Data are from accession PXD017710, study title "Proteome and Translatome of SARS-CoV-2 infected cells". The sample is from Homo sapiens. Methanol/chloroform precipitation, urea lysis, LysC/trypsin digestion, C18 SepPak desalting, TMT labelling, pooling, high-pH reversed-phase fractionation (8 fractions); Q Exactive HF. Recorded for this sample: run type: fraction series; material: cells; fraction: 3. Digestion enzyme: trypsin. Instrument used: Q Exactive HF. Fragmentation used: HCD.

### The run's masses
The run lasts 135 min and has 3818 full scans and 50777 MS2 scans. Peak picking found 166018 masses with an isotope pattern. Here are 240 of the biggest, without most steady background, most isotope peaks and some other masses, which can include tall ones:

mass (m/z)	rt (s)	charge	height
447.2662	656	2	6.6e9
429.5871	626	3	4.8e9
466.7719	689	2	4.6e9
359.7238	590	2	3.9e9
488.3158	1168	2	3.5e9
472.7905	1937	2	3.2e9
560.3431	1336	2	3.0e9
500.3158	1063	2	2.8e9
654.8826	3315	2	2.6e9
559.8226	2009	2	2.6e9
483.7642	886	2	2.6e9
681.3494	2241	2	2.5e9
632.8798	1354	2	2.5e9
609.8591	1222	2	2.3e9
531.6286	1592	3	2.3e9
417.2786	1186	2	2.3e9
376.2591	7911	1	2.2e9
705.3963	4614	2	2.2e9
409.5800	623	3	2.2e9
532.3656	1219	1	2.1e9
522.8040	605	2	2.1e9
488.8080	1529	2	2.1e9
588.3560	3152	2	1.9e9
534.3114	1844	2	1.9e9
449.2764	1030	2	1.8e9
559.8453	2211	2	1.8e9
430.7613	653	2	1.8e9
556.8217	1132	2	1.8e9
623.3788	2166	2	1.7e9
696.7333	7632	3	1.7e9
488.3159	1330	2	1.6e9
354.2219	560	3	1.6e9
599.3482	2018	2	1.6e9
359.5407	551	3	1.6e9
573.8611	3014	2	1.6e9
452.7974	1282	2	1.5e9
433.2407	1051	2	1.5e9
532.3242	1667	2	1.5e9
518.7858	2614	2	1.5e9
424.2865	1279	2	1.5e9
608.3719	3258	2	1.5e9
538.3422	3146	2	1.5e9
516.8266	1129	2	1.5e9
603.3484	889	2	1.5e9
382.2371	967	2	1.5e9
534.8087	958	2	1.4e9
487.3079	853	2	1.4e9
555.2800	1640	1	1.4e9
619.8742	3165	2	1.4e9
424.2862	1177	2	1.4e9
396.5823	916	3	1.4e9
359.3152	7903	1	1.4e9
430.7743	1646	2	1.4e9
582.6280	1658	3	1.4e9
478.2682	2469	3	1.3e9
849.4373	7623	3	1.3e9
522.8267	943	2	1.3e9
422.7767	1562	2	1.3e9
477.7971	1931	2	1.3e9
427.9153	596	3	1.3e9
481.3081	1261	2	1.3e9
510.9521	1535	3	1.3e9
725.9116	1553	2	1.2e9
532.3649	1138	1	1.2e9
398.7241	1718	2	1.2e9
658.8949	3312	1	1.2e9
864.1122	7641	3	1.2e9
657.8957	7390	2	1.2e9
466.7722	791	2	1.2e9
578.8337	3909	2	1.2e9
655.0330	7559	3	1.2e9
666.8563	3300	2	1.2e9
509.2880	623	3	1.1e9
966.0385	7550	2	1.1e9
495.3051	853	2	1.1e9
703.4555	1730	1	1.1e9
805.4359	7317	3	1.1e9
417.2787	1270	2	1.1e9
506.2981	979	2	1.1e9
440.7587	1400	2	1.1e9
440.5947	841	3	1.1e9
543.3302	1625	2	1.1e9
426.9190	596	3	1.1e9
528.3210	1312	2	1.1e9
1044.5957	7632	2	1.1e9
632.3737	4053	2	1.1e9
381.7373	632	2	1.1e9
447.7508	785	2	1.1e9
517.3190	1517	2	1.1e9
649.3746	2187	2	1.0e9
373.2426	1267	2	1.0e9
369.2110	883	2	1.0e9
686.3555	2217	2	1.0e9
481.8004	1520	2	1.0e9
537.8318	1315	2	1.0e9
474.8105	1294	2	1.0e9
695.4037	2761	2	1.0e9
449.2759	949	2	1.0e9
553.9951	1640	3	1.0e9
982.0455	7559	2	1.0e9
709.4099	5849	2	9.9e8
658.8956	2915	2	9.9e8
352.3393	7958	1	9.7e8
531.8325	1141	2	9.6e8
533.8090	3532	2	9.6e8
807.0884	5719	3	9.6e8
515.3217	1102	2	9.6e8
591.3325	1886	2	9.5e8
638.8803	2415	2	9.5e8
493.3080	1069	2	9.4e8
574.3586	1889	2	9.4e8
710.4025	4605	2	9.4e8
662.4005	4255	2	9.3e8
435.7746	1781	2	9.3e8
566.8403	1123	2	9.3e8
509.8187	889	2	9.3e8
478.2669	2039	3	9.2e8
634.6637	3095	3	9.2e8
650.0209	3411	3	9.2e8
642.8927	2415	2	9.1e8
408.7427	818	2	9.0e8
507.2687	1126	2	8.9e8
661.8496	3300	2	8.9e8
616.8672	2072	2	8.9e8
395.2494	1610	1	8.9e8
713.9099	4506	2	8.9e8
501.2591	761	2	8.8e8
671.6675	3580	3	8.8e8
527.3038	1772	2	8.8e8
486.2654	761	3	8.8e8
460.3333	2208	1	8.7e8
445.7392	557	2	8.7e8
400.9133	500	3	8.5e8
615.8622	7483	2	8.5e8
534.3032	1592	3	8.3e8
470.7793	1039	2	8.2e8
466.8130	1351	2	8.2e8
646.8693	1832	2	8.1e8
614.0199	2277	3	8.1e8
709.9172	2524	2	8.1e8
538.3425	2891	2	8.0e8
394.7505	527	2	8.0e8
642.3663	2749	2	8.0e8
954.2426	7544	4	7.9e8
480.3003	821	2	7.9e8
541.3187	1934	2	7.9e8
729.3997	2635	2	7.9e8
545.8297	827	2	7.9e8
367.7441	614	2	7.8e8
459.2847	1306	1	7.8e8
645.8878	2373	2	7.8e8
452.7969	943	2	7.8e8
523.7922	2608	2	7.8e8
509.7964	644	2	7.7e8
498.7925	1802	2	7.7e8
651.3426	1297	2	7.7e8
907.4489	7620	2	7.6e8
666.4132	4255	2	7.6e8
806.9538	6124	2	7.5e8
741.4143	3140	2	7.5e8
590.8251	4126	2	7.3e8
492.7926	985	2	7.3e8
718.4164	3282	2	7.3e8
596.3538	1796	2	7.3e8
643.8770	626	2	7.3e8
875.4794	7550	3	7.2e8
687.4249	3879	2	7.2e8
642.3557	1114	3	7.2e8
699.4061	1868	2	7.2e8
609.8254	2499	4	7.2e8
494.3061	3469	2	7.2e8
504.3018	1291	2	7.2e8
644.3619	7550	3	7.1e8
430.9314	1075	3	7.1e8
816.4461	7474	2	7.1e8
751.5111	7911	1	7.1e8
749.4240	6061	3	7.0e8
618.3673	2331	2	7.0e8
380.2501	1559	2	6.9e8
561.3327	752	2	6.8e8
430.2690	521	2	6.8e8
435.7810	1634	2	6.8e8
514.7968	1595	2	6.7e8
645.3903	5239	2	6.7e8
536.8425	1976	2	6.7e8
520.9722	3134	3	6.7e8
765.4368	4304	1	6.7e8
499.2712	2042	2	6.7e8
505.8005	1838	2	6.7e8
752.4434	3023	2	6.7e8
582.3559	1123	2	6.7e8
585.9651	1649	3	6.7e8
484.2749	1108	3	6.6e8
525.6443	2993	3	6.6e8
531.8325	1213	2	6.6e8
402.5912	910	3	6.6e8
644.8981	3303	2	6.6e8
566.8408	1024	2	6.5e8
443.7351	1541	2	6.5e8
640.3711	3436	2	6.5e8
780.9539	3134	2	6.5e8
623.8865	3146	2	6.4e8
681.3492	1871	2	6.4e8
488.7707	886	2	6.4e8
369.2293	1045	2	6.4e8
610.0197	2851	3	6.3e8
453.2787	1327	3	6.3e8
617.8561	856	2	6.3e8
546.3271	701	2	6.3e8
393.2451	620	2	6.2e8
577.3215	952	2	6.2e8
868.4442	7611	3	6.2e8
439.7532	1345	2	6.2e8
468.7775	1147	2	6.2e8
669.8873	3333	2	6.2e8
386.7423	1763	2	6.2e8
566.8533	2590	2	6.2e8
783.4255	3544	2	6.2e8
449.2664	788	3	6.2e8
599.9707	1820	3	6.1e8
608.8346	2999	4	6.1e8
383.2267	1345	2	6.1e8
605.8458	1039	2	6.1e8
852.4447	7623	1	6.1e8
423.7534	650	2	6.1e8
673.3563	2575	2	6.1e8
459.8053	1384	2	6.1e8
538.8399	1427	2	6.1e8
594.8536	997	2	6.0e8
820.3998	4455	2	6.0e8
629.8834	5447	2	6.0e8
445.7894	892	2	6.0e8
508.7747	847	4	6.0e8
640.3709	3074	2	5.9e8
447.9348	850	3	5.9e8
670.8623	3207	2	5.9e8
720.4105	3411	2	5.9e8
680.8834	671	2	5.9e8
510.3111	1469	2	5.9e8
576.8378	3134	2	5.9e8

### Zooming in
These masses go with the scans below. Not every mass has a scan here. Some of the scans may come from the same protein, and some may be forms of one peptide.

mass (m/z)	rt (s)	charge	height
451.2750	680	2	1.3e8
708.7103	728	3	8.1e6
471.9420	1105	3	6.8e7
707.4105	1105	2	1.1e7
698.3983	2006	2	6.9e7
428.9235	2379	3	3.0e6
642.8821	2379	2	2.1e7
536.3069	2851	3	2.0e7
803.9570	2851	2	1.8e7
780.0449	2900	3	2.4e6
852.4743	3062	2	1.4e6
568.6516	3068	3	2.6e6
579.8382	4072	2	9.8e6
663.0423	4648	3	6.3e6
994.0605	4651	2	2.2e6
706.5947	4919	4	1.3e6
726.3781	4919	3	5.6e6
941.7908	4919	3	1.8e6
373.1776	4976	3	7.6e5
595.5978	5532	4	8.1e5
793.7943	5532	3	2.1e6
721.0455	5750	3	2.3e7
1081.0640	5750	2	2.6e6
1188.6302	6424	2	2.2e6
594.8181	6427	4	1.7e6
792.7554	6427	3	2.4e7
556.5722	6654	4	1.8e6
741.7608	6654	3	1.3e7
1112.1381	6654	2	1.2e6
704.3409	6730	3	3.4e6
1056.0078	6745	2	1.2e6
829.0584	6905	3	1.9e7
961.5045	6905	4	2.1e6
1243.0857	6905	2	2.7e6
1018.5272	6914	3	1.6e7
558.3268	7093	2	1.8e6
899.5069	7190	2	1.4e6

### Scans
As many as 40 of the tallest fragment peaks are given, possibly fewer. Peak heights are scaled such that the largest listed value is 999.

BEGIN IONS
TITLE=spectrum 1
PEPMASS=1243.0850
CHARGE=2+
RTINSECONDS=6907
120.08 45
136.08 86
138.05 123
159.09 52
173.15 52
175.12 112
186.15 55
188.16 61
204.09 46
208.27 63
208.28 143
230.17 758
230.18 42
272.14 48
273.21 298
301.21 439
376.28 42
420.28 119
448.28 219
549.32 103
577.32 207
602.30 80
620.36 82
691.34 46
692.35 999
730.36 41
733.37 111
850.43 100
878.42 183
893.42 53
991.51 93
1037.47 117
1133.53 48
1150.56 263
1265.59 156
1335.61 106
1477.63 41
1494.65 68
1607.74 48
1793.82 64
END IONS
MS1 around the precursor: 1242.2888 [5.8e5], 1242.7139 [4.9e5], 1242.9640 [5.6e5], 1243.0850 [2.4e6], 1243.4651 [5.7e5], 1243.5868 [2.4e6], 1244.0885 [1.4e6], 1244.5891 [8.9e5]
Leading candidate: [TMT6plex]-AFEDWLNDDLGSYQGAQGNR 0.99
Protein: ADP-ribosylation factor GTPase-activating protein 1 (ARFGAP1, Q8N6T3)
Annotation:
immonium F 120.08
immonium Y 136.08
immonium W 159.09
y(1) 175.12
whole tag 230.17
y(2)-17 272.14
a(1) 273.21
b(1) 301.21
a(2) 420.28
b(2) 448.28
a(3) 549.32
b(3) 577.32
y(6) 602.30
b(4) 692.35
y(7) 730.36
a(5) 850.43
b(5) 878.42
y(8) 893.42
b(6) 991.51
y(10) 1037.47
y(11)-17 1133.53
y(11) 1150.56
y(12) 1265.59
b(9) 1335.61
y(14)-17 1477.63
y(14) 1494.65
y(15) 1607.74
y(16) 1793.82

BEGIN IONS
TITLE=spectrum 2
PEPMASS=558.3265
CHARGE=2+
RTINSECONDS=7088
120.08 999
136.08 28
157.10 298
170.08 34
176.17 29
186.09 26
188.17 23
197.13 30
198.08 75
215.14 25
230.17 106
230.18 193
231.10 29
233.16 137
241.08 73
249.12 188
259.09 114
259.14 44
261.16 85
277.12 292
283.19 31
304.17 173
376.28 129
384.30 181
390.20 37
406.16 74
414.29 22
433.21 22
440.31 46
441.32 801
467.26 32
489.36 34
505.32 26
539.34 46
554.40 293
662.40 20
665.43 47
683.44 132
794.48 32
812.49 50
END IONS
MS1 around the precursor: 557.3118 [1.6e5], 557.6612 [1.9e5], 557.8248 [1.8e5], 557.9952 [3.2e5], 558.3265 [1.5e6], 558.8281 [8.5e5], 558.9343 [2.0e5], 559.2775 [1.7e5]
Leading candidate: unassigned

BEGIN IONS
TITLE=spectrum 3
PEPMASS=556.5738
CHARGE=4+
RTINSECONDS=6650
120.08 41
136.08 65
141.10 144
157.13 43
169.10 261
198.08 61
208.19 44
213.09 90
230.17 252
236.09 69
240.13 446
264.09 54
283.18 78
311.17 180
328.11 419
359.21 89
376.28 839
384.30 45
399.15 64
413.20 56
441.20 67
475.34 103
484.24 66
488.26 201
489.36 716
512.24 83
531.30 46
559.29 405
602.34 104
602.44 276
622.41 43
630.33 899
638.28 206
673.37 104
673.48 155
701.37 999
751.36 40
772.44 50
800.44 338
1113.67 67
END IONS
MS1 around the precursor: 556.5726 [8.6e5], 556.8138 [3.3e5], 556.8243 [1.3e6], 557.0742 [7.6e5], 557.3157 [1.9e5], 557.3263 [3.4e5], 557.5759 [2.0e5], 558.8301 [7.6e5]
Leading candidate: [TMT6plex]-EEAAAVPAAAPDDLALLK[TMT6plex] 0.99
Protein: Protein LYRIC (MTDH, Q86UE4)
Annotation:
int. PA-28 141.10
int. PA 169.10
int. PD 213.09
whole tag 230.17
int. PAA 240.13
int. PAAA 311.17
int. PDD 328.11
b(1) 359.21
y(1) 376.28
int. APDD 399.15
int. PDDL 441.20
b(2) 488.26
y(2) 489.36
int. PDDLA 512.24
a(3) 531.30
b(3) 559.29
a(4) 602.34
y(3) 602.44
b(4) 630.33
a(5) 673.37
y(4) 673.48
b(5) 701.37
a(6) 772.44
b(6) 800.44
y(8) 1113.67

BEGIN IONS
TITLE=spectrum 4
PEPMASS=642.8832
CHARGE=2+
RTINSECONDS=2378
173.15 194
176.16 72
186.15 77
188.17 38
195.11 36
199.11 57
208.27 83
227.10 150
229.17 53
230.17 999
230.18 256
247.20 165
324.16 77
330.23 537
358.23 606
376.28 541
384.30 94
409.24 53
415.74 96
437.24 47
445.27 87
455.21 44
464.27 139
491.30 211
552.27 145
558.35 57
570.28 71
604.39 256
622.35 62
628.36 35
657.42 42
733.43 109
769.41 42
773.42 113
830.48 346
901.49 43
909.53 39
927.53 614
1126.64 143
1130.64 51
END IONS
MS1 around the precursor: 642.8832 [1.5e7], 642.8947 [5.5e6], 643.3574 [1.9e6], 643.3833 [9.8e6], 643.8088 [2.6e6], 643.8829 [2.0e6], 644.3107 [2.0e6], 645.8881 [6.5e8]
Leading candidate: [TMT6plex]-QPPEIDK[TMT6plex] 0.99
Protein: Protein LYRIC (MTDH, Q86UE4)
Annotation:
int. PP 195.11
int. PE-28 199.11
int. PE 227.10
whole tag 230.17
int. PPE 324.16
a(1) 330.23
b(1) 358.23
y(1) 376.28
y(5)^2 415.74
int. PPEI 437.24
int. PEID 455.21
y(6)^2 464.27
y(2) 491.30
int. PPEID 552.27
y(3) 604.39
y(4) 733.43
y(5) 830.48
y(6)-18 909.53
y(6) 927.53

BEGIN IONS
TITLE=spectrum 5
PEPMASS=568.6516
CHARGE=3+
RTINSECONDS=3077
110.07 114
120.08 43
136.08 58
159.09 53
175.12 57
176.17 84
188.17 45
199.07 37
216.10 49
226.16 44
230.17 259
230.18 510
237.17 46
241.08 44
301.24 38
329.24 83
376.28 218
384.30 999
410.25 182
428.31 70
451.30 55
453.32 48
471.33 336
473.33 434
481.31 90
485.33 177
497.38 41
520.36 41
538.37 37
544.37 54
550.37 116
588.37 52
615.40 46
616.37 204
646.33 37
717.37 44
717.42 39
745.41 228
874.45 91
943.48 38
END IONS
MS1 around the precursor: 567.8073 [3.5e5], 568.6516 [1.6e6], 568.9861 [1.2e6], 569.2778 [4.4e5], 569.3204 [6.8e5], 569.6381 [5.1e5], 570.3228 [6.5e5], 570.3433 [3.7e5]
Leading candidate: [TMT6plex]-VVGMEESQAAPK[TMT6plex] 0.99
Protein: Protein phosphatase Slingshot homolog 3 (SSH3, Q8TE77)
Annotation:
whole tag 230.17
y(2)^2 237.17
a(1) 301.24
b(1) 329.24
y(1) 376.28
b(2) 428.31
y(2) 473.33
b(3) 485.33
y(3) 544.37
a(4) 588.37
y(4) 615.40
b(4) 616.37
a(5) 717.42
b(5) 745.41
b(6) 874.45
b(7)-18 943.48

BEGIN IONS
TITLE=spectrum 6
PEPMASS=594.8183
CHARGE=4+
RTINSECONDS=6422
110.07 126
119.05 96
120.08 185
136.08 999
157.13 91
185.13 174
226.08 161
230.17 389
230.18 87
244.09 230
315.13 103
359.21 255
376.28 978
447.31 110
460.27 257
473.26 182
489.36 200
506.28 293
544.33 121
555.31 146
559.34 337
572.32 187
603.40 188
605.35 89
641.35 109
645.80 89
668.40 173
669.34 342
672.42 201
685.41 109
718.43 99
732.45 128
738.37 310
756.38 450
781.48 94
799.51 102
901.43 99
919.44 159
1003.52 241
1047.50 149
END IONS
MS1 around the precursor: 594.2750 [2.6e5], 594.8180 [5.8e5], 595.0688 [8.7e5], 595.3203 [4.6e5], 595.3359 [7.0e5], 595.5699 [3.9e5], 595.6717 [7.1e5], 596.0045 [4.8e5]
Leading candidate: [TMT6plex]-EFYSYQNEAVAIENIK[TMT6plex] 0.99
Protein: Microsomal triglyceride transfer protein large subunit (MTTP, P55157)
Annotation:
immonium F 120.08
immonium Y 136.08
int. AI-28 157.13
int. AI 185.13
int. NE-18 226.08
whole tag 230.17
int. NE 244.09
int. NEA 315.13
b(1) 359.21
y(1) 376.28
y(2) 489.36
b(2) 506.28
y(3) 603.40
a(3) 641.35
b(3) 669.34
y(4) 732.45
b(4)-18 738.37
b(4) 756.38
b(5)-18 901.43
b(5) 919.44
b(6) 1047.50

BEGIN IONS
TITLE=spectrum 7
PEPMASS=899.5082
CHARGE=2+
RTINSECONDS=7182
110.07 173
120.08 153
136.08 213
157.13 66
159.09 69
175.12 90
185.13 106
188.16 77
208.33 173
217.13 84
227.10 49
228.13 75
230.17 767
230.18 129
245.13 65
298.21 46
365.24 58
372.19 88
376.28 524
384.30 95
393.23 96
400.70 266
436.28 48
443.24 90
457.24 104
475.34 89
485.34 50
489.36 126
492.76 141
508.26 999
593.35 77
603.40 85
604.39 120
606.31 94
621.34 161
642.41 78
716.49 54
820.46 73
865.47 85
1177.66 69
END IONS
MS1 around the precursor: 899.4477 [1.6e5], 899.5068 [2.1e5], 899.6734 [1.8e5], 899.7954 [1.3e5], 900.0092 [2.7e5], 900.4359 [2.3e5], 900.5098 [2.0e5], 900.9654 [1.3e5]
Leading candidate: [TMT6plex]-YDLPFITDEVK[TMT6plex] 0.99
Protein: Microsomal triglyceride transfer protein large subunit (MTTP, P55157)
Annotation:
immonium F 120.08
immonium Y 136.08
int. PF-28 217.13
whole tag 230.17
int. PF 245.13
a(1) 365.24
y(1) 376.28
b(1) 393.23
y(2) 475.34
b(2) 508.26
a(3) 593.35
y(3) 604.39
b(3) 621.34
y(5) 820.46
b(5) 865.47
y(8) 1177.66

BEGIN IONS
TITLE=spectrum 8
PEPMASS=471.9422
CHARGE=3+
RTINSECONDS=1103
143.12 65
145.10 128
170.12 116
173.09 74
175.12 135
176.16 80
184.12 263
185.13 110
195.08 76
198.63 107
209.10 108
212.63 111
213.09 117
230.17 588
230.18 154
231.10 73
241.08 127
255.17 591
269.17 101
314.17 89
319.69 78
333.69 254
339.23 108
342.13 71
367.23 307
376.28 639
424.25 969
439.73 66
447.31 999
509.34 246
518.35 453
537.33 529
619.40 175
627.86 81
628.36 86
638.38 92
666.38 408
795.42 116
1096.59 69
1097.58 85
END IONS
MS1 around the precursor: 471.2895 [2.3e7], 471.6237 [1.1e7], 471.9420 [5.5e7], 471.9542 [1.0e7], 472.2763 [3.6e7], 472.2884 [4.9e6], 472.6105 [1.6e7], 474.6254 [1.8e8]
Leading candidate: [TMT6plex]-HGLEETAAK[TMT6plex] 0.99
Protein: Estradiol 17-beta-dehydrogenase 11 (HSD17B11, Q8NBQ5)
Annotation:
int. TA-28 145.10
int. TA 173.09
b(1)^2 184.12
b(2)^2 212.63
int. ET-18 213.09
whole tag 230.17
int. ET 231.10
b(3)^2 269.17
b(4)^2 333.69
a(1) 339.23
b(1) 367.23
y(1) 376.28
b(2) 424.25
b(6)-18^2 439.73
y(2) 447.31
a(3) 509.34
y(3) 518.35
b(3) 537.33
y(4) 619.40
a(4) 638.38
b(4) 666.38
b(5) 795.42

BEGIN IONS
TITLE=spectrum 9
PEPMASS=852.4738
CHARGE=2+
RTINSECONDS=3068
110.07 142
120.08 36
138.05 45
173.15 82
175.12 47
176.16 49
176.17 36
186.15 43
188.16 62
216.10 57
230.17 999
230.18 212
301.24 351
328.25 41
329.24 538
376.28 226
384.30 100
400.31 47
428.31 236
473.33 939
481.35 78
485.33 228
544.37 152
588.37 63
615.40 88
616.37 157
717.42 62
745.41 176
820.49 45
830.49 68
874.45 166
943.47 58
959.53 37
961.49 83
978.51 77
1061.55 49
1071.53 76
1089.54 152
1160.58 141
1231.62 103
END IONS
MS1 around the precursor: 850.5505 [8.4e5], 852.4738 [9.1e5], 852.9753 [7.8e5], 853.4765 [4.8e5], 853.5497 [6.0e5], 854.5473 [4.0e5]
Same neutral mass as scan 5, at another charge and at about the same time. The peaks in common include scan 5's b(3), b(4), b(5), b(6), y(1), y(2), y(3) and y(4).
Leading candidate: [TMT6plex]-VVGMEESQAAPK[TMT6plex] 0.99
Protein: Protein phosphatase Slingshot homolog 3 (SSH3, Q8TE77)
Annotation:
int. SQ 216.10
whole tag 230.17
a(1) 301.24
b(1) 329.24
y(1) 376.28
a(2) 400.31
b(2) 428.31
y(2) 473.33
b(3) 485.33
y(3) 544.37
a(4) 588.37
y(4) 615.40
b(4) 616.37
a(5) 717.42
b(5) 745.41
y(6) 830.49
b(6) 874.45
b(7)-18 943.47
y(7) 959.53
b(7) 961.49
a(8) 1061.55
b(8)-18 1071.53
b(8) 1089.54
b(9) 1160.58
b(10) 1231.62

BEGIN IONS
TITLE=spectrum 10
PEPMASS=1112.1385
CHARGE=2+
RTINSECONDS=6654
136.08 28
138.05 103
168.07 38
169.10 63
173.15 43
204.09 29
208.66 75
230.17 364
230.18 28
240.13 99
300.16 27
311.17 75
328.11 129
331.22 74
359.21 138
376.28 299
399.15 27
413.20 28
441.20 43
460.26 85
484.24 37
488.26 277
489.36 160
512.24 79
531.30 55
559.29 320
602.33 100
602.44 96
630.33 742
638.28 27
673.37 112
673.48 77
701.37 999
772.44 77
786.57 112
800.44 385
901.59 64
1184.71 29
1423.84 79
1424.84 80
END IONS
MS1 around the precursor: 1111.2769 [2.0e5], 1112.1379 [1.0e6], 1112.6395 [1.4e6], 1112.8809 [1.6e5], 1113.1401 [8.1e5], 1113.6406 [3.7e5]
The same neutral mass as scan 3, in a different charge state and at about the same time. Recurring here: that scan's b(3), b(4), b(5), b(6), y(1), y(2), y(3) and y(4).
Leading candidate: [TMT6plex]-EEAAAVPAAAPDDLALLK[TMT6plex] 0.99
Protein: Protein LYRIC (MTDH, Q86UE4)
Annotation:
int. PA 169.10
whole tag 230.17
int. PAA 240.13
int. DLA 300.16
int. PAAA 311.17
int. PDD 328.11
a(1) 331.22
b(1) 359.21
y(1) 376.28
int. APDD 399.15
int. PDDL 441.20
a(2) 460.26
b(2) 488.26
y(2) 489.36
int. PDDLA 512.24
a(3) 531.30
b(3) 559.29
a(4) 602.33
y(3) 602.44
b(4) 630.33
a(5) 673.37
y(4) 673.48
b(5) 701.37
a(6) 772.44
y(5) 786.57
b(6) 800.44
y(6) 901.59
y(9) 1184.71
y(12) 1423.84
y(12) isotope 1424.84

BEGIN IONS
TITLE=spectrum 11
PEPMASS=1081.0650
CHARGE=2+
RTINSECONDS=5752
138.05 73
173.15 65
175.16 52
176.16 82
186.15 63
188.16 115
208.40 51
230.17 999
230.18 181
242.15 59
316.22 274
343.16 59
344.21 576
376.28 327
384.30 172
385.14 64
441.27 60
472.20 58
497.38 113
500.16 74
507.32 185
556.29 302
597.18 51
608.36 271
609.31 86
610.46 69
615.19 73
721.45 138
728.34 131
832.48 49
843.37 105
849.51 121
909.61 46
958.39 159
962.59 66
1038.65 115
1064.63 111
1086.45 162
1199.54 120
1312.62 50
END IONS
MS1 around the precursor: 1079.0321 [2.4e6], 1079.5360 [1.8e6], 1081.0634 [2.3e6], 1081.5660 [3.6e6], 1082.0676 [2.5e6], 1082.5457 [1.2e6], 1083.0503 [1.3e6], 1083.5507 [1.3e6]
Leading candidate: [TMT6plex]-NPDGDDDQLIQITMK[TMT6plex] 0.99
Protein: Microsomal triglyceride transfer protein large subunit (MTTP, P55157)
Annotation:
whole tag 230.17
int. QL 242.15
a(1) 316.22
b(1) 344.21
y(1) 376.28
int. PDGD 385.14
b(2) 441.27
int. DDQL 472.20
int. PDGDD 500.16
y(2) 507.32
b(3) 556.29
y(3) 608.36
int. PDGDDD 615.19
y(4) 721.45
b(5) 728.34
y(5)-17 832.48
b(6) 843.37
y(5) 849.51
b(7) 958.39
y(6) 962.59
b(8) 1086.45
b(9) 1199.54
b(10) 1312.62

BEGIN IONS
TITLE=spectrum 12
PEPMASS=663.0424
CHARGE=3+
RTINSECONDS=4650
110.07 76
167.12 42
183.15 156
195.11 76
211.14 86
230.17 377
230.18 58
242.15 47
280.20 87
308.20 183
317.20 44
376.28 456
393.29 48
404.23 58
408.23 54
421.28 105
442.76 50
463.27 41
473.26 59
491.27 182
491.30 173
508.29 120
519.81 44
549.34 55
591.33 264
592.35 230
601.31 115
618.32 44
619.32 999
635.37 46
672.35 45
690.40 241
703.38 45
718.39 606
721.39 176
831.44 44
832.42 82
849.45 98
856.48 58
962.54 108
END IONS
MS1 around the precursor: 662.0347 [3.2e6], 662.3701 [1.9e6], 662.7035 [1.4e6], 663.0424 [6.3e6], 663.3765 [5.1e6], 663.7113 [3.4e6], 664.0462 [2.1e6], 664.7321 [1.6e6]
Leading candidate: [TMT6plex]-SSSQVPPILQETDK[TMT6plex] 0.99
Protein: Protein LYRIC (MTDH, Q86UE4)
Annotation:
int. PP-28 167.12
int. PI-28 183.15
int. PP 195.11
int. PI 211.14
whole tag 230.17
int. LQ 242.15
int. PPI 308.20
b(1) 317.20
y(1) 376.28
b(2) 404.23
int. PPIL 421.28
a(3) 463.27
b(3)-18 473.26
b(3) 491.27
y(2) 491.30
int. PPILQ 549.34
a(4) 591.33
y(3) 592.35
b(4)-18 601.31
b(4) 619.32
y(9)^2 635.37
a(5) 690.40
y(4)-18 703.38
b(5) 718.39
y(4) 721.39
y(5)-18 831.44
y(5)-17 832.42
y(5) 849.45
y(6) 962.54

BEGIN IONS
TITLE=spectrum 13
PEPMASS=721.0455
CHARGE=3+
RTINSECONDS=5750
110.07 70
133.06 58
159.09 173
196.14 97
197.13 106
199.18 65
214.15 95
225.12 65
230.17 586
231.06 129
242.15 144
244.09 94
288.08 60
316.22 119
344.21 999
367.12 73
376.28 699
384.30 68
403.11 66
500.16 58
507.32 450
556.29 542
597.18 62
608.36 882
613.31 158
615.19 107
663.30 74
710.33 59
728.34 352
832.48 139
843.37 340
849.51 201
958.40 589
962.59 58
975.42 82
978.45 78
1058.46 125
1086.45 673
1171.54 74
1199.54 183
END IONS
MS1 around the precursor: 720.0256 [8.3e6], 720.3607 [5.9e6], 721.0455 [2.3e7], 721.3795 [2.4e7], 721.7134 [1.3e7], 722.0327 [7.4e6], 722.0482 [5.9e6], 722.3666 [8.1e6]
Same neutral mass as scan 11, in a different charge state and at about the same time. Recurring here: scan 11's b(7), b(8), b(9), y(1), y(2), y(3), y(5) and y(6).
Leading candidate: [TMT6plex]-NPDGDDDQLIQITMK[TMT6plex] 0.99
Protein: Microsomal triglyceride transfer protein large subunit (MTTP, P55157)
Annotation:
int. QL-28 214.15
whole tag 230.17
int. DD 231.06
int. QL 242.15
int. DQ 244.09
int. DGD 288.08
a(1) 316.22
b(1) 344.21
y(1) 376.28
int. DGDD 403.11
int. PDGDD 500.16
y(2) 507.32
b(3) 556.29
y(3) 608.36
b(4) 613.31
int. PDGDDD 615.19
b(5)-18 710.33
b(5) 728.34
y(5)-17 832.48
b(6) 843.37
y(5) 849.51
b(7) 958.40
y(6) 962.59
a(8) 1058.46
b(8) 1086.45
a(9) 1171.54
b(9) 1199.54

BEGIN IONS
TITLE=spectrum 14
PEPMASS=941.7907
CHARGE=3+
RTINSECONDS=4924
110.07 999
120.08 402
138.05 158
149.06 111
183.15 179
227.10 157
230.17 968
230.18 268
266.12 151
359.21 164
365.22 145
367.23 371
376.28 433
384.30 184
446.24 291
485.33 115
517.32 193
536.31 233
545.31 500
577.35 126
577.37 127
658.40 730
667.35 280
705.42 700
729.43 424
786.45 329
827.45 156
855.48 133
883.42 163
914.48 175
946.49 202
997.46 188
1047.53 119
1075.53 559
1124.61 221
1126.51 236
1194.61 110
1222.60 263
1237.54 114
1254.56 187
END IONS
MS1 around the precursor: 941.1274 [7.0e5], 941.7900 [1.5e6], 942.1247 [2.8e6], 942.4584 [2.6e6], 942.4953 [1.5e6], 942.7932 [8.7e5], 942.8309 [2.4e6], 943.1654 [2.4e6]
Leading candidate: [TMT6plex]-ESVLAGC[Carbamidomethyl]EFPLHQENSEMC[Carbamidomethyl]K[TMT6plex] 0.99
Protein: Microsomal triglyceride transfer protein large subunit (MTTP, P55157)
Annotation:
immonium H 110.07
immonium F 120.08
whole tag 230.17
int. HQ 266.12
b(1) 359.21
y(1) 376.28
b(2) 446.24
a(3) 517.32
y(2) 536.31
b(3) 545.31
b(4) 658.40
y(3) 667.35
b(5) 729.43
b(6) 786.45
y(5) 883.42
b(7) 946.49
y(6) 997.46
a(8) 1047.53
b(8) 1075.53
y(7) 1126.51
a(9) 1194.61
b(9) 1222.60
y(8)-17 1237.54
y(8) 1254.56

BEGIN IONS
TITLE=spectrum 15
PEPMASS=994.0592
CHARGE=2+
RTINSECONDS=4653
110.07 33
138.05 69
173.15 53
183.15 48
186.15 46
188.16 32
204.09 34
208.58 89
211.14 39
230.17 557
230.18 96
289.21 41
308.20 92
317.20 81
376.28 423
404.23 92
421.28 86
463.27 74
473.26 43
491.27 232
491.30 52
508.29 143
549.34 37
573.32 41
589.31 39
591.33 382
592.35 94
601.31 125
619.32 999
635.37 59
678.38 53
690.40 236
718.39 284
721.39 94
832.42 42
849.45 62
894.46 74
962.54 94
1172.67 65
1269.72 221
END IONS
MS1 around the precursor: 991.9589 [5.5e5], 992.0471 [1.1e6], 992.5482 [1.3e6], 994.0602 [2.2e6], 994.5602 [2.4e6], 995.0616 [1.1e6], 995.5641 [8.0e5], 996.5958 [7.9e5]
Same neutral mass as scan 12, at another charge and at about the same time. Recurring here: that scan's b(5), y(1), y(2), y(3), y(4), y(5), y(6) and y(9)^2.
Leading candidate: [TMT6plex]-SSSQVPPILQETDK[TMT6plex] 0.99
Protein: Protein LYRIC (MTDH, Q86UE4)
Annotation:
int. PI-28 183.15
int. PI 211.14
whole tag 230.17
a(1) 289.21
int. PPI 308.20
b(1) 317.20
y(1) 376.28
b(2) 404.23
int. PPIL 421.28
a(3) 463.27
b(3)-18 473.26
b(3) 491.27
y(2) 491.30
int. PPILQ 549.34
a(4) 591.33
y(3) 592.35
b(4)-18 601.31
b(4) 619.32
y(9)^2 635.37
int. PPILQE 678.38
a(5) 690.40
b(5) 718.39
y(4) 721.39
y(5)-17 832.42
y(5) 849.45
y(6) 962.54
y(8) 1172.67
y(9) 1269.72

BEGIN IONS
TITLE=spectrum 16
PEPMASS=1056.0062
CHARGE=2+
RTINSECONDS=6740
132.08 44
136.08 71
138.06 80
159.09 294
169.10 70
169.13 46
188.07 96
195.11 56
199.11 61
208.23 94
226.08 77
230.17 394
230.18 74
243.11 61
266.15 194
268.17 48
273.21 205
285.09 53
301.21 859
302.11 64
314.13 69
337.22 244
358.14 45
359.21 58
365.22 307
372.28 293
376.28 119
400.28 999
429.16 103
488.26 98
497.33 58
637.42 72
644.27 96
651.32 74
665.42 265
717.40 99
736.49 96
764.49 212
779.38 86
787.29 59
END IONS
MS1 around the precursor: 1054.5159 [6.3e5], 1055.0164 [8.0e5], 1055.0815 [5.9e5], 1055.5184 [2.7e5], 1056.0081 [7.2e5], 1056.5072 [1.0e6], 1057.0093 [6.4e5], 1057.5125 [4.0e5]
Leading candidate: [TMT6plex]-AVPPAVPTDDGWDNQNW 0.90
Protein: ADP-ribosylation factor GTPase-activating protein 1 (ARFGAP1, Q8N6T3)
Annotation:
immonium W 159.09
int. PA 169.10
int. PP 195.11
int. PT 199.11
whole tag 230.17
int. NQ 243.11
int. PPA 266.15
int. PAV 268.17
a(1) 273.21
b(1) 301.21
y(2)-17 302.11
int. PTD 314.13
int. DNQ 358.14
int. VPPA 365.22
a(2) 372.28
b(2) 400.28
int. PTDD 429.16
b(3) 497.33
a(5) 637.42
b(5) 665.42
a(6) 736.49
b(6) 764.49

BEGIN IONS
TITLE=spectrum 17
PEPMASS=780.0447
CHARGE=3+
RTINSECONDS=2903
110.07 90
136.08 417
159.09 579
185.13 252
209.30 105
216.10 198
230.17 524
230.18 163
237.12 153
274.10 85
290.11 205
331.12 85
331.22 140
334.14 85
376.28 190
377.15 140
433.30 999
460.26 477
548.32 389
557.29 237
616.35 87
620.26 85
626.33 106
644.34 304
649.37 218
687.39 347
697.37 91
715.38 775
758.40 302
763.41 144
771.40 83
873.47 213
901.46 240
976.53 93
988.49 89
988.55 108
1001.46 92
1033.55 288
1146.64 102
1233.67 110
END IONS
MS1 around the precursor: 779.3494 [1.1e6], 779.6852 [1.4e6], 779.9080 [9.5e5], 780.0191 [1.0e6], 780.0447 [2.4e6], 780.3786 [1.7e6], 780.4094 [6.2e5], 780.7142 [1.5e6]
Leading candidate: [TMT6plex]-TEPSAWSQDTGDANTN[Deamidated]GK[TMT6plex] 0.99
Protein: Protein LYRIC (MTDH, Q86UE4)
Annotation:
immonium W 159.09
int. SQ 216.10
whole tag 230.17
int. DTG 274.10
int. SQD 331.12
b(1) 331.22
y(1) 376.28
y(2) 433.30
b(2) 460.26
y(3) 548.32
a(4) 616.35
b(4)-18 626.33
b(4) 644.34
y(4) 649.37
a(5) 687.39
b(5)-18 697.37
b(5) 715.38
y(5) 763.41
a(6) 873.47
b(6) 901.46
b(7) 988.49

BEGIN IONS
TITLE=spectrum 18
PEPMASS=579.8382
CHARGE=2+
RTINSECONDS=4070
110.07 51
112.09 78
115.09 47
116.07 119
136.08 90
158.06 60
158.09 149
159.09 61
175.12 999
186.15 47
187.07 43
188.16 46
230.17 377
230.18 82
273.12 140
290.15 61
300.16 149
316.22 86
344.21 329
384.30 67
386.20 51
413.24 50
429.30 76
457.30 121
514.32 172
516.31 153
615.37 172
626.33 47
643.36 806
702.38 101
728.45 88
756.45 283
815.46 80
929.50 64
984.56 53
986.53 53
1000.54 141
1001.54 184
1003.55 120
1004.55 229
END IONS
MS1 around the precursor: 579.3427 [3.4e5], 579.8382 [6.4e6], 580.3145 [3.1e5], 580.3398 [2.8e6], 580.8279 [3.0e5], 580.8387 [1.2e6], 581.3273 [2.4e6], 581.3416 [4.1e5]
Leading candidate: [TMT6plex]-NLGELIDR 0.99
Protein: Vacuolar protein sorting-associated protein 53 homolog (VPS53, Q5VIR6)
Annotation:
immonium R-17 112.09
y(1)-17 158.09
y(1) 175.12
int. GE 187.07
whole tag 230.17
y(2)-17 273.12
y(2) 290.15
int. LGE 300.16
a(1) 316.22
b(1) 344.21
y(3)-17 386.20
int. LGEL 413.24
a(2) 429.30
b(2) 457.30
b(3) 514.32
y(4) 516.31
a(4) 615.37
b(4)-17 626.33
b(4) 643.36
y(6) 702.38
a(5) 728.45
b(5) 756.45
y(7) 815.46
b(7) 984.56

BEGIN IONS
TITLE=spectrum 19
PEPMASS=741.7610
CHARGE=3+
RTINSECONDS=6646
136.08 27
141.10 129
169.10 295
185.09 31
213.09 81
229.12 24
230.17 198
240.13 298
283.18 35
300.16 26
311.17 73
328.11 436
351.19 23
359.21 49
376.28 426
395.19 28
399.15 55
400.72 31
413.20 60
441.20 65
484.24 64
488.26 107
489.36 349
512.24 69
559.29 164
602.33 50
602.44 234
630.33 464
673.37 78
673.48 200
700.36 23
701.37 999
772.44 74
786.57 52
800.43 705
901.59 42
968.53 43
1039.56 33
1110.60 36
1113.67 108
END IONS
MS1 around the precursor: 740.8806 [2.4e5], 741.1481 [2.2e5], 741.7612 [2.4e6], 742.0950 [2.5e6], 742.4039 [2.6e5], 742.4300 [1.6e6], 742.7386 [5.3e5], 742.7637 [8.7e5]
Same neutral mass as scan 10, in a different charge state and at about the same time. The peaks in common include scan 10's b(5), b(6), y(1), y(2), y(3), y(4), y(5) and y(6).
Leading candidate: [TMT6plex]-EEAAAVPAAAPDDLALLK[TMT6plex] 0.99
Protein: Protein LYRIC (MTDH, Q86UE4)
Annotation:
int. PA-28 141.10
int. PA 169.10
int. PD-28 185.09
int. PD 213.09
int. DL 229.12
whole tag 230.17
int. PAA 240.13
int. DLA 300.16
int. PAAA 311.17
int. PDD 328.11
b(1) 359.21
y(1) 376.28
int. APDD 399.15
int. PDDL 441.20
b(2) 488.26
y(2) 489.36
int. PDDLA 512.24
b(3) 559.29
a(4) 602.33
y(3) 602.44
b(4) 630.33
a(5) 673.37
y(4) 673.48
b(5) 701.37
a(6) 772.44
y(5) 786.57
b(6) 800.43
y(6) 901.59
b(8) 968.53
b(9) 1039.56
b(10) 1110.60
y(8) 1113.67

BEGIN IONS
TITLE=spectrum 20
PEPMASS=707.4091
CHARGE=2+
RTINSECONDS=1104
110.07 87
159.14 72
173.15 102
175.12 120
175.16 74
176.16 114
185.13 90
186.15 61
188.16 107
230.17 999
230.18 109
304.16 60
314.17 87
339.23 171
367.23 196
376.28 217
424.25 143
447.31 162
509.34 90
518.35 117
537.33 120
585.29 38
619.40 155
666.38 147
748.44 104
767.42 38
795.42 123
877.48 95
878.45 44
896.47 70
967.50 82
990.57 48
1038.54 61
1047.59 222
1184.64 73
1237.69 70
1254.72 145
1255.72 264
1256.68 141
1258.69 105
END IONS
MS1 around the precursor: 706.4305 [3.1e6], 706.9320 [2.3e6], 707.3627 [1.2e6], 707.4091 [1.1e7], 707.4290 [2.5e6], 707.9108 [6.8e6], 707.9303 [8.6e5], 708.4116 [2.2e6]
The same neutral mass as scan 8, in a different charge state and at about the same time. Recurring here: scan 8's b(2), b(3), b(4), b(5), y(1), y(2), y(3) and y(4).
Leading candidate: [TMT6plex]-HGLEETAAK[TMT6plex] 0.99
Protein: Estradiol 17-beta-dehydrogenase 11 (HSD17B11, Q8NBQ5)
Annotation:
immonium H 110.07
whole tag 230.17
a(1) 339.23
b(1) 367.23
y(1) 376.28
b(2) 424.25
y(2) 447.31
a(3) 509.34
y(3) 518.35
b(3) 537.33
y(4) 619.40
b(4) 666.38
y(5) 748.44
a(5) 767.42
b(5) 795.42
y(6) 877.48
b(6)-18 878.45
b(6) 896.47
b(7) 967.50
y(7) 990.57
b(8) 1038.54
y(8) 1047.59

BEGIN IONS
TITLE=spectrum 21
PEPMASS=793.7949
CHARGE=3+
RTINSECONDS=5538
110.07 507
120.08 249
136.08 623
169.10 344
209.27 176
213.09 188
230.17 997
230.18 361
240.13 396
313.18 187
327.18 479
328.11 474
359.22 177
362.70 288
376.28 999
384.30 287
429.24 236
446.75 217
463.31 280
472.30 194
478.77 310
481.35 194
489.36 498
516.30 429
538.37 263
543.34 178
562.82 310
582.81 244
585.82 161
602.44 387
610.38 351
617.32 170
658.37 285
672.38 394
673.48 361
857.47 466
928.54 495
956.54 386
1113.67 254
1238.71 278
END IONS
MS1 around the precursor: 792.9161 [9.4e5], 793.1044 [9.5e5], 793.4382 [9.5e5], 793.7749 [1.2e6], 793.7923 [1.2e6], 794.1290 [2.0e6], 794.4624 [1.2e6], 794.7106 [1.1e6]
Against scan 3, this peptide measures about 156.10 Da heavier. Recurring here: scan 3's y(1), y(2), y(3), y(4) and y(8). Shifted by that mass: that scan's b(5) to 857.47 (b(6) here), b(6) to 956.54 (b(7) here).
Leading candidate: [TMT6plex]-REEAAAVPAAAPDDLALLK[TMT6plex] 0.90
Protein: Protein LYRIC (MTDH, Q86UE4)
Annotation:
whole tag 230.17
int. PAA 240.13
int. AAAV 313.18
int. PDD 328.11
y(1) 376.28
b(6)^2 429.24
b(7)^2 478.77
y(2) 489.36
b(9)^2 562.82
y(3) 602.44
y(4) 673.48
b(6) 857.47
a(7) 928.54
b(7) 956.54
y(8) 1113.67

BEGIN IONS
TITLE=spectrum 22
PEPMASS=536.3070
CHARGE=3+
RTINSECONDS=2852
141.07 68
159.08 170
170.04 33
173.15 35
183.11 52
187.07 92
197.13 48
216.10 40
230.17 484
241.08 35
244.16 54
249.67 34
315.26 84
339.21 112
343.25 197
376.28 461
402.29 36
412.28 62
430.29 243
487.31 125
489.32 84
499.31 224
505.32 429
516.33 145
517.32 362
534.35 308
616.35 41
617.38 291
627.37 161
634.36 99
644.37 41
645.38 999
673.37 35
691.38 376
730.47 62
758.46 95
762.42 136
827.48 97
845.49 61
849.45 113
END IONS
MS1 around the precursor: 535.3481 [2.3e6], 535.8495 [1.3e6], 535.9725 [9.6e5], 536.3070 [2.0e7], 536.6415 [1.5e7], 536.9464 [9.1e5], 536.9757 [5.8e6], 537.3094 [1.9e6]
Leading candidate: [TMT6plex]-LSSQISAGEEK[TMT6plex] 0.99
Protein: Protein LYRIC (MTDH, Q86UE4)
Annotation:
int. SA-18 141.07
int. SA 159.08
int. GE 187.07
int. SQ 216.10
whole tag 230.17
y(2)-18^2 244.16
a(1) 315.26
b(1) 343.25
y(1) 376.28
a(2) 402.29
b(2)-18 412.28
b(2) 430.29
y(2)-18 487.31
a(3) 489.32
b(3)-18 499.31
y(2) 505.32
b(3) 517.32
y(3)-18 616.35
a(4) 617.38
b(4)-18 627.37
y(3) 634.36
b(4) 645.38
y(4)-18 673.37
y(4) 691.38
a(5) 730.47
b(5) 758.46
y(5) 762.42
b(6)-18 827.48
b(6) 845.49
y(6) 849.45

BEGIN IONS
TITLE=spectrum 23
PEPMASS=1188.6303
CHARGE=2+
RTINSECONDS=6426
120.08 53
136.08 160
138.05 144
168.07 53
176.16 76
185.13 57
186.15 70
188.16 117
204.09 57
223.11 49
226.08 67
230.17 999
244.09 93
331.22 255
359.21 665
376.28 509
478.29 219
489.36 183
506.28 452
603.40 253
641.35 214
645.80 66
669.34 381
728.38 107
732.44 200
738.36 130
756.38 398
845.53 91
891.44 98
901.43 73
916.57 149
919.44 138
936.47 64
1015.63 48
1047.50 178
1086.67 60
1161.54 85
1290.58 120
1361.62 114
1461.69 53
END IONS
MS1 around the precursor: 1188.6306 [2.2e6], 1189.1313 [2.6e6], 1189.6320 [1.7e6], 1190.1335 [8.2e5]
Same neutral mass as scan 6, at another charge and at about the same time. The peaks in common include scan 6's b(3), b(4), b(5), b(6), y(1), y(2), y(3) and y(4).
Leading candidate: [TMT6plex]-EFYSYQNEAVAIENIK[TMT6plex] 0.99
Protein: Microsomal triglyceride transfer protein large subunit (MTTP, P55157)
Annotation:
immonium F 120.08
immonium Y 136.08
int. AI 185.13
int. NE-18 226.08
whole tag 230.17
int. NE 244.09
a(1) 331.22
b(1) 359.21
y(1) 376.28
a(2) 478.29
y(2) 489.36
b(2) 506.28
y(3) 603.40
a(3) 641.35
b(3) 669.34
a(4) 728.38
y(4) 732.44
b(4)-18 738.36
b(4) 756.38
y(5) 845.53
a(5) 891.44
b(5)-18 901.43
y(6) 916.57
b(5) 919.44
y(7) 1015.63
b(6) 1047.50
y(8) 1086.67
b(7) 1161.54
b(8) 1290.58
b(9) 1361.62

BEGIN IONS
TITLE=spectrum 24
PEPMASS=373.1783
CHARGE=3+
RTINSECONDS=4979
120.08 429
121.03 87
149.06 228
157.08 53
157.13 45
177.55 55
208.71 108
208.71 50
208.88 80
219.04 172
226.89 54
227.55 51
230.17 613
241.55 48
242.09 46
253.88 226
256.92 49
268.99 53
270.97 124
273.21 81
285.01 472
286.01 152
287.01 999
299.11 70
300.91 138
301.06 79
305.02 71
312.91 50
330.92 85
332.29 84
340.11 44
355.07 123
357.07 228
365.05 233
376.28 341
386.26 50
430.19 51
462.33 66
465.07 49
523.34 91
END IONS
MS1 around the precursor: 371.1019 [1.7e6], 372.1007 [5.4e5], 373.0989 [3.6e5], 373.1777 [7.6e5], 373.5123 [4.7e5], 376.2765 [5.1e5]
Leading candidate: none found

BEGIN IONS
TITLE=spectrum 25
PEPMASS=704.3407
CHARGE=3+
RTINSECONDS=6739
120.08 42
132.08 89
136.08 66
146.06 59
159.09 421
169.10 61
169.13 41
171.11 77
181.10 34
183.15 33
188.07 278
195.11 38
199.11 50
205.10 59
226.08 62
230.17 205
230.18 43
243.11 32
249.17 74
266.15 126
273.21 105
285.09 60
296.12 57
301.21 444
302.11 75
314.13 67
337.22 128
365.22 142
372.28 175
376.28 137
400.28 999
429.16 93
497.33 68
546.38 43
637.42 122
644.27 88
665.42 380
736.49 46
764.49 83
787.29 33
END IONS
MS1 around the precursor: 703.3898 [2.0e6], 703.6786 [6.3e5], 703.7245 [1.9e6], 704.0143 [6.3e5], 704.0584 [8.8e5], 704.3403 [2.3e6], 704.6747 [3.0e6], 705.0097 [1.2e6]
The same neutral mass as scan 16, at another charge and at about the same time. Recurring here: that scan's b(1), b(2), b(3), b(5) and b(6).
Leading candidate: [TMT6plex]-AVPPAVPTDDGWDNQNW 0.90
Protein: ADP-ribosylation factor GTPase-activating protein 1 (ARFGAP1, Q8N6T3)
Annotation:
immonium W 159.09
int. PA 169.10
int. AV 171.11
int. PT-18 181.10
int. PP 195.11
int. PT 199.11
y(1) 205.10
whole tag 230.17
int. NQ 243.11
int. PPA 266.15
a(1) 273.21
int. PTD-18 296.12
b(1) 301.21
y(2)-17 302.11
int. PTD 314.13
int. VPPA 365.22
a(2) 372.28
b(2) 400.28
int. PTDD 429.16
b(3) 497.33
a(5) 637.42
b(5) 665.42
a(6) 736.49
b(6) 764.49

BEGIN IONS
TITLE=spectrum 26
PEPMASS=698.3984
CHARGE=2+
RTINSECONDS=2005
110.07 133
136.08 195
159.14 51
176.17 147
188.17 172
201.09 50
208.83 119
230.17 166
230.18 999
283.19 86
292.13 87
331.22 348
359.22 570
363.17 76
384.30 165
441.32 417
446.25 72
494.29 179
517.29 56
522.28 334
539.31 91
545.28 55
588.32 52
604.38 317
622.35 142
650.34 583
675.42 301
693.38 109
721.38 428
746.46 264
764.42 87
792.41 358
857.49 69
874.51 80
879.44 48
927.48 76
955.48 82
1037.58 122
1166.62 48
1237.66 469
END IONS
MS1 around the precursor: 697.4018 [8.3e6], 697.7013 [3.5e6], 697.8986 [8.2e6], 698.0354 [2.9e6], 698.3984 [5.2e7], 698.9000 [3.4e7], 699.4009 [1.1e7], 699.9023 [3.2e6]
Leading candidate: [TMT6plex]-EYQQELK[TMT6plex] 0.70
Protein: Dedicator of cytokinesis protein 8 (DOCK8, Q8NF50), if the peptide is right
Annotation:
immonium Y 136.08
whole tag 230.17
a(1) 331.22
b(1) 359.22
a(2) 494.29
b(2) 522.28
a(3) 622.35
b(3) 650.34
y(4) 746.46
y(5)-17 857.49
y(5) 874.51
y(6) 1037.58

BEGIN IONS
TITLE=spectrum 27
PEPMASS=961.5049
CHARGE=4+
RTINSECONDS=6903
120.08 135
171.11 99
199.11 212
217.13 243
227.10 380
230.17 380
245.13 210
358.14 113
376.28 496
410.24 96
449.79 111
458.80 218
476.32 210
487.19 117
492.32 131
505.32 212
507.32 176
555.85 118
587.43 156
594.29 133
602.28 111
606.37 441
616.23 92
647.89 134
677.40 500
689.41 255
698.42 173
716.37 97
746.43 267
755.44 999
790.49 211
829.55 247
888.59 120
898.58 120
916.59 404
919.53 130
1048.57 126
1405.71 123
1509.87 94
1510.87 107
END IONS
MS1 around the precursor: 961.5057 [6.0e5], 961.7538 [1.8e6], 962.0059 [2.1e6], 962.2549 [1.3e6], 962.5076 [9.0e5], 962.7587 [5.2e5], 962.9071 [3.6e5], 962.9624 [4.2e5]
Leading candidate: [TMT6plex]-K[TMT6plex]LESPPPSTNPFLEDEPTPEMEELATEK[TMT6plex] 0.99
Protein: Vacuolar protein sorting-associated protein 53 homolog (VPS53, Q5VIR6)
Annotation:
immonium F 120.08
int. PT-28 171.11
int. PT 199.11
int. PF-28 217.13
int. EP 227.10
whole tag 230.17
int. PF 245.13
int. PEM 358.14
y(1) 376.28
b(4)-18^2 449.79
b(4)^2 458.80
int. PEME 487.19
y(2) 505.32
b(5)^2 507.32
b(6)^2 555.85
b(1) 587.43
int. PPPSTN 594.29
int. PFLED 602.28
y(3) 606.37
int. PEMEE 616.23
b(8)^2 647.89
y(4) 677.40
b(9)-18^2 689.41
b(9)^2 698.42
b(10)-18^2 746.43
b(10)^2 755.44
y(5) 790.49
b(3) 829.55
a(4) 888.59
b(4)-18 898.58
b(4) 916.59
y(6) 919.53
y(7) 1048.57
y(10) 1405.71
b(10) 1509.87
b(10) isotope 1510.87

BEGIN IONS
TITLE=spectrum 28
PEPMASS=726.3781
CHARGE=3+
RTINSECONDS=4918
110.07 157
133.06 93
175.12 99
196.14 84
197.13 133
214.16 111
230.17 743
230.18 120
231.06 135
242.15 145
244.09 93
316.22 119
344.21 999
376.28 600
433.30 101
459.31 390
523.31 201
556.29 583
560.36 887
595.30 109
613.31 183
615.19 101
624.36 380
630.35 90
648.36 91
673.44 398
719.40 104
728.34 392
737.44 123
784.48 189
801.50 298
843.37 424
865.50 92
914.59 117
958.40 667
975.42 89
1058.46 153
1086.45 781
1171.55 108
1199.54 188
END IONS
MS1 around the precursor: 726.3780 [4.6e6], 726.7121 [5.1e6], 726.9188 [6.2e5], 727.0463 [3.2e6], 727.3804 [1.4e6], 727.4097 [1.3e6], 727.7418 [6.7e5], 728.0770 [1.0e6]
Relative to scan 11, the neutral mass is about 16.00 Da heavier. Shared peaks include that scan's b(1), b(3), b(5), b(6), b(7), b(8), b(9) and y(1). Shifted by that mass: scan 11's y(2) to 523.31, y(3) to 624.36, y(4) to 737.44, y(5) to 865.50.
Leading candidate: [TMT6plex]-NPDGDDDQLIQITM[Oxidation]K[TMT6plex] 0.99
Protein: Microsomal triglyceride transfer protein large subunit (MTTP, P55157)
Annotation:
int. QL-28 214.16
whole tag 230.17
int. DD 231.06
int. QL 242.15
int. DQ 244.09
a(1) 316.22
b(1) 344.21
y(1) 376.28
y(2)-64 459.31
y(2) 523.31
b(3) 556.29
y(3)-64 560.36
b(4)-18 595.30
b(4) 613.31
int. PDGDDD 615.19
y(3) 624.36
y(4)-64 673.44
b(5) 728.34
y(4) 737.44
y(5)-64 801.50
b(6) 843.37
y(5) 865.50
y(6)-64 914.59
b(7) 958.40
a(8) 1058.46
b(8) 1086.45
a(9) 1171.55
b(9) 1199.54

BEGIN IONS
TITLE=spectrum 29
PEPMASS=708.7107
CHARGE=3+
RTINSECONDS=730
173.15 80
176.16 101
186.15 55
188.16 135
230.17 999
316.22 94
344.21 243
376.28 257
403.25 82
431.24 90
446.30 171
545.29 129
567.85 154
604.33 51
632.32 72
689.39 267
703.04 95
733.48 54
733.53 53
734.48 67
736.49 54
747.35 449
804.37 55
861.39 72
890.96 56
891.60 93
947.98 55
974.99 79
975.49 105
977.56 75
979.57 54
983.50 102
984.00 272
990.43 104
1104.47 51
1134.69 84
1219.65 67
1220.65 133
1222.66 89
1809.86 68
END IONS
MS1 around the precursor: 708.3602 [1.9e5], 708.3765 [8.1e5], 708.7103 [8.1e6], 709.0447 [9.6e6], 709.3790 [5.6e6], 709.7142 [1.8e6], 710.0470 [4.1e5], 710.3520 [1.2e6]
Leading candidate: [TMT6plex]-NSNSDGGEGGEGTK[TMT6plex]K[TMT6plex] 0.99
Protein: ADP-ribosylation factor GTPase-activating protein 1 (ARFGAP1, Q8N6T3)
Annotation:
whole tag 230.17
a(1) 316.22
b(1) 344.21
y(1) 376.28
a(2) 403.25
b(2) 431.24
y(4)^2 446.30
b(3) 545.29
y(7)^2 567.85
a(4) 604.33
b(4) 632.32
y(10)^2 689.39
precursor-17^3 703.04
y(2) 733.53
b(5) 747.35
b(6) 804.37
b(7) 861.39
y(14)^2 890.96
y(4) 891.60
b(8) 990.43
b(10) 1104.47
y(7) 1134.69

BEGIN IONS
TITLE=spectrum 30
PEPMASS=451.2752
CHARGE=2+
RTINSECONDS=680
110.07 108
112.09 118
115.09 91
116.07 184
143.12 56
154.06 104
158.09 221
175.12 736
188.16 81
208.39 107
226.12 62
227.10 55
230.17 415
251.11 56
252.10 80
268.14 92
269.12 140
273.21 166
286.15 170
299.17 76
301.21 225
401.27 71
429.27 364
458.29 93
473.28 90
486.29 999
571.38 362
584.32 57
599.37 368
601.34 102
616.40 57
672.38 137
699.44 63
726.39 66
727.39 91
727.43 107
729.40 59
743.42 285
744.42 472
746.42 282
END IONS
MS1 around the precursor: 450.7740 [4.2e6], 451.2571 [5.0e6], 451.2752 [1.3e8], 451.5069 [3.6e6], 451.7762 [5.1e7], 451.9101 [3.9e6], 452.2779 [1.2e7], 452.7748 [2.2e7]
Leading candidate: [TMT6plex]-GAAGLQR 0.20; or [TMT6plex]-AGAGLQR 0.05
Protein: PAS domain-containing serine/threonine-protein kinase (PASK, Q96RG2), if the peptide is right
Annotation, assuming the first:
immonium R-17 112.09
y(1)-17 158.09
y(1) 175.12
whole tag 230.17
y(2)-17 286.15
int. GLQ 299.17
a(3) 401.27
b(3) 429.27
a(4) 458.29
y(4) 473.28
b(4) 486.29
a(5) 571.38
b(5) 599.37
a(6) 699.44
b(6) 727.43

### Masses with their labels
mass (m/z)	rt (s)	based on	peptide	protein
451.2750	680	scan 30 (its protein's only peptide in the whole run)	[TMT6plex]-GAAGLQR (only a guess)	PASK, if the peptide is right (rests on one peptide)
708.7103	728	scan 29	[TMT6plex]-NSNSDGGEGGEGTK[TMT6plex]K[TMT6plex]	ARFGAP1
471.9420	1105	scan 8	[TMT6plex]-HGLEETAAK[TMT6plex]	HSD17B11
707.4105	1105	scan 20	[TMT6plex]-HGLEETAAK[TMT6plex]	HSD17B11
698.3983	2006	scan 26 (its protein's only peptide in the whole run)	[TMT6plex]-EYQQELK[TMT6plex] (uncertain)	DOCK8, if the peptide is right (rests on one peptide)
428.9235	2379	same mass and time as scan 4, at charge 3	[TMT6plex]-QPPEIDK[TMT6plex]	MTDH
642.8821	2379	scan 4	[TMT6plex]-QPPEIDK[TMT6plex]	MTDH
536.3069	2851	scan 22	[TMT6plex]-LSSQISAGEEK[TMT6plex]	MTDH
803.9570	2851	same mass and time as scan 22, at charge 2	[TMT6plex]-LSSQISAGEEK[TMT6plex]	MTDH
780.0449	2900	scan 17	[TMT6plex]-TEPSAWSQDTGDANTN[Deamidated]GK[TMT6plex]	MTDH
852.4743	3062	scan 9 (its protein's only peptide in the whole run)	[TMT6plex]-VVGMEESQAAPK[TMT6plex]	SSH3 (rests on one peptide)
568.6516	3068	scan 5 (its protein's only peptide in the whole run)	[TMT6plex]-VVGMEESQAAPK[TMT6plex]	SSH3 (rests on one peptide)
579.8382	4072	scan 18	[TMT6plex]-NLGELIDR	VPS53
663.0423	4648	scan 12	[TMT6plex]-SSSQVPPILQETDK[TMT6plex]	MTDH
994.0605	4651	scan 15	[TMT6plex]-SSSQVPPILQETDK[TMT6plex]	MTDH
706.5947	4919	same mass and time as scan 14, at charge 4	[TMT6plex]-ESVLAGC[Carbamidomethyl]EFPLHQENSEMC[Carbamidomethyl]K[TMT6plex]	MTTP
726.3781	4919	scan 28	[TMT6plex]-NPDGDDDQLIQITM[Oxidation]K[TMT6plex]	MTTP
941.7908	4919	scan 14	[TMT6plex]-ESVLAGC[Carbamidomethyl]EFPLHQENSEMC[Carbamidomethyl]K[TMT6plex]	MTTP
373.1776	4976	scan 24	unknown	-
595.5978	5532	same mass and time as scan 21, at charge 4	[TMT6plex]-REEAAAVPAAAPDDLALLK[TMT6plex]	MTDH
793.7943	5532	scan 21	[TMT6plex]-REEAAAVPAAAPDDLALLK[TMT6plex]	MTDH
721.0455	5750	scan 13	[TMT6plex]-NPDGDDDQLIQITMK[TMT6plex]	MTTP
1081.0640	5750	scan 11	[TMT6plex]-NPDGDDDQLIQITMK[TMT6plex]	MTTP
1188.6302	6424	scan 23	[TMT6plex]-EFYSYQNEAVAIENIK[TMT6plex]	MTTP
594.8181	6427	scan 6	[TMT6plex]-EFYSYQNEAVAIENIK[TMT6plex]	MTTP
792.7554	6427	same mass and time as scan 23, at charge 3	[TMT6plex]-EFYSYQNEAVAIENIK[TMT6plex]	MTTP
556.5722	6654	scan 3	[TMT6plex]-EEAAAVPAAAPDDLALLK[TMT6plex]	MTDH
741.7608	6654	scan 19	[TMT6plex]-EEAAAVPAAAPDDLALLK[TMT6plex]	MTDH
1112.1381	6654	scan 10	[TMT6plex]-EEAAAVPAAAPDDLALLK[TMT6plex]	MTDH
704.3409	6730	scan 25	[TMT6plex]-AVPPAVPTDDGWDNQNW	ARFGAP1
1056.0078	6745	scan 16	[TMT6plex]-AVPPAVPTDDGWDNQNW	ARFGAP1
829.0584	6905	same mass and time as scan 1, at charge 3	[TMT6plex]-AFEDWLNDDLGSYQGAQGNR	ARFGAP1
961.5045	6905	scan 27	[TMT6plex]-K[TMT6plex]LESPPPSTNPFLEDEPTPEMEELATEK[TMT6plex]	VPS53
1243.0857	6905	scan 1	[TMT6plex]-AFEDWLNDDLGSYQGAQGNR	ARFGAP1
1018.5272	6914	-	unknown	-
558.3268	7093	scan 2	unknown	-
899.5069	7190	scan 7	[TMT6plex]-YDLPFITDEVK[TMT6plex]	MTTP

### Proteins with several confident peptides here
- Scans 1, 16, 25 and 29: 3 peptides of ADP-ribosylation factor GTPase-activating protein 1 (ARFGAP1, Q8N6T3). These scans cover residues 163-182 and 375-406 of its 406 residues.
- Scans 3, 4, 10, 12, 15, 17, 19, 21 and 22: 6 peptides of Protein LYRIC (MTDH, Q86UE4). These scans cover residues 89-107, 151-157, 293-303, 317-334 and 532-545 of its 582 residues.
- Scans 6, 7, 11, 13, 14, 23 and 28: 4 peptides of Microsomal triglyceride transfer protein large subunit (MTTP, P55157). These scans cover residues 71-85, 134-149, 511-521 and 860-879 of its 894 residues.
- Scans 18 and 27: 2 peptides of Vacuolar protein sorting-associated protein 53 homolog (VPS53, Q5VIR6). These scans cover residues 374-401 and 439-446 of its 832 residues.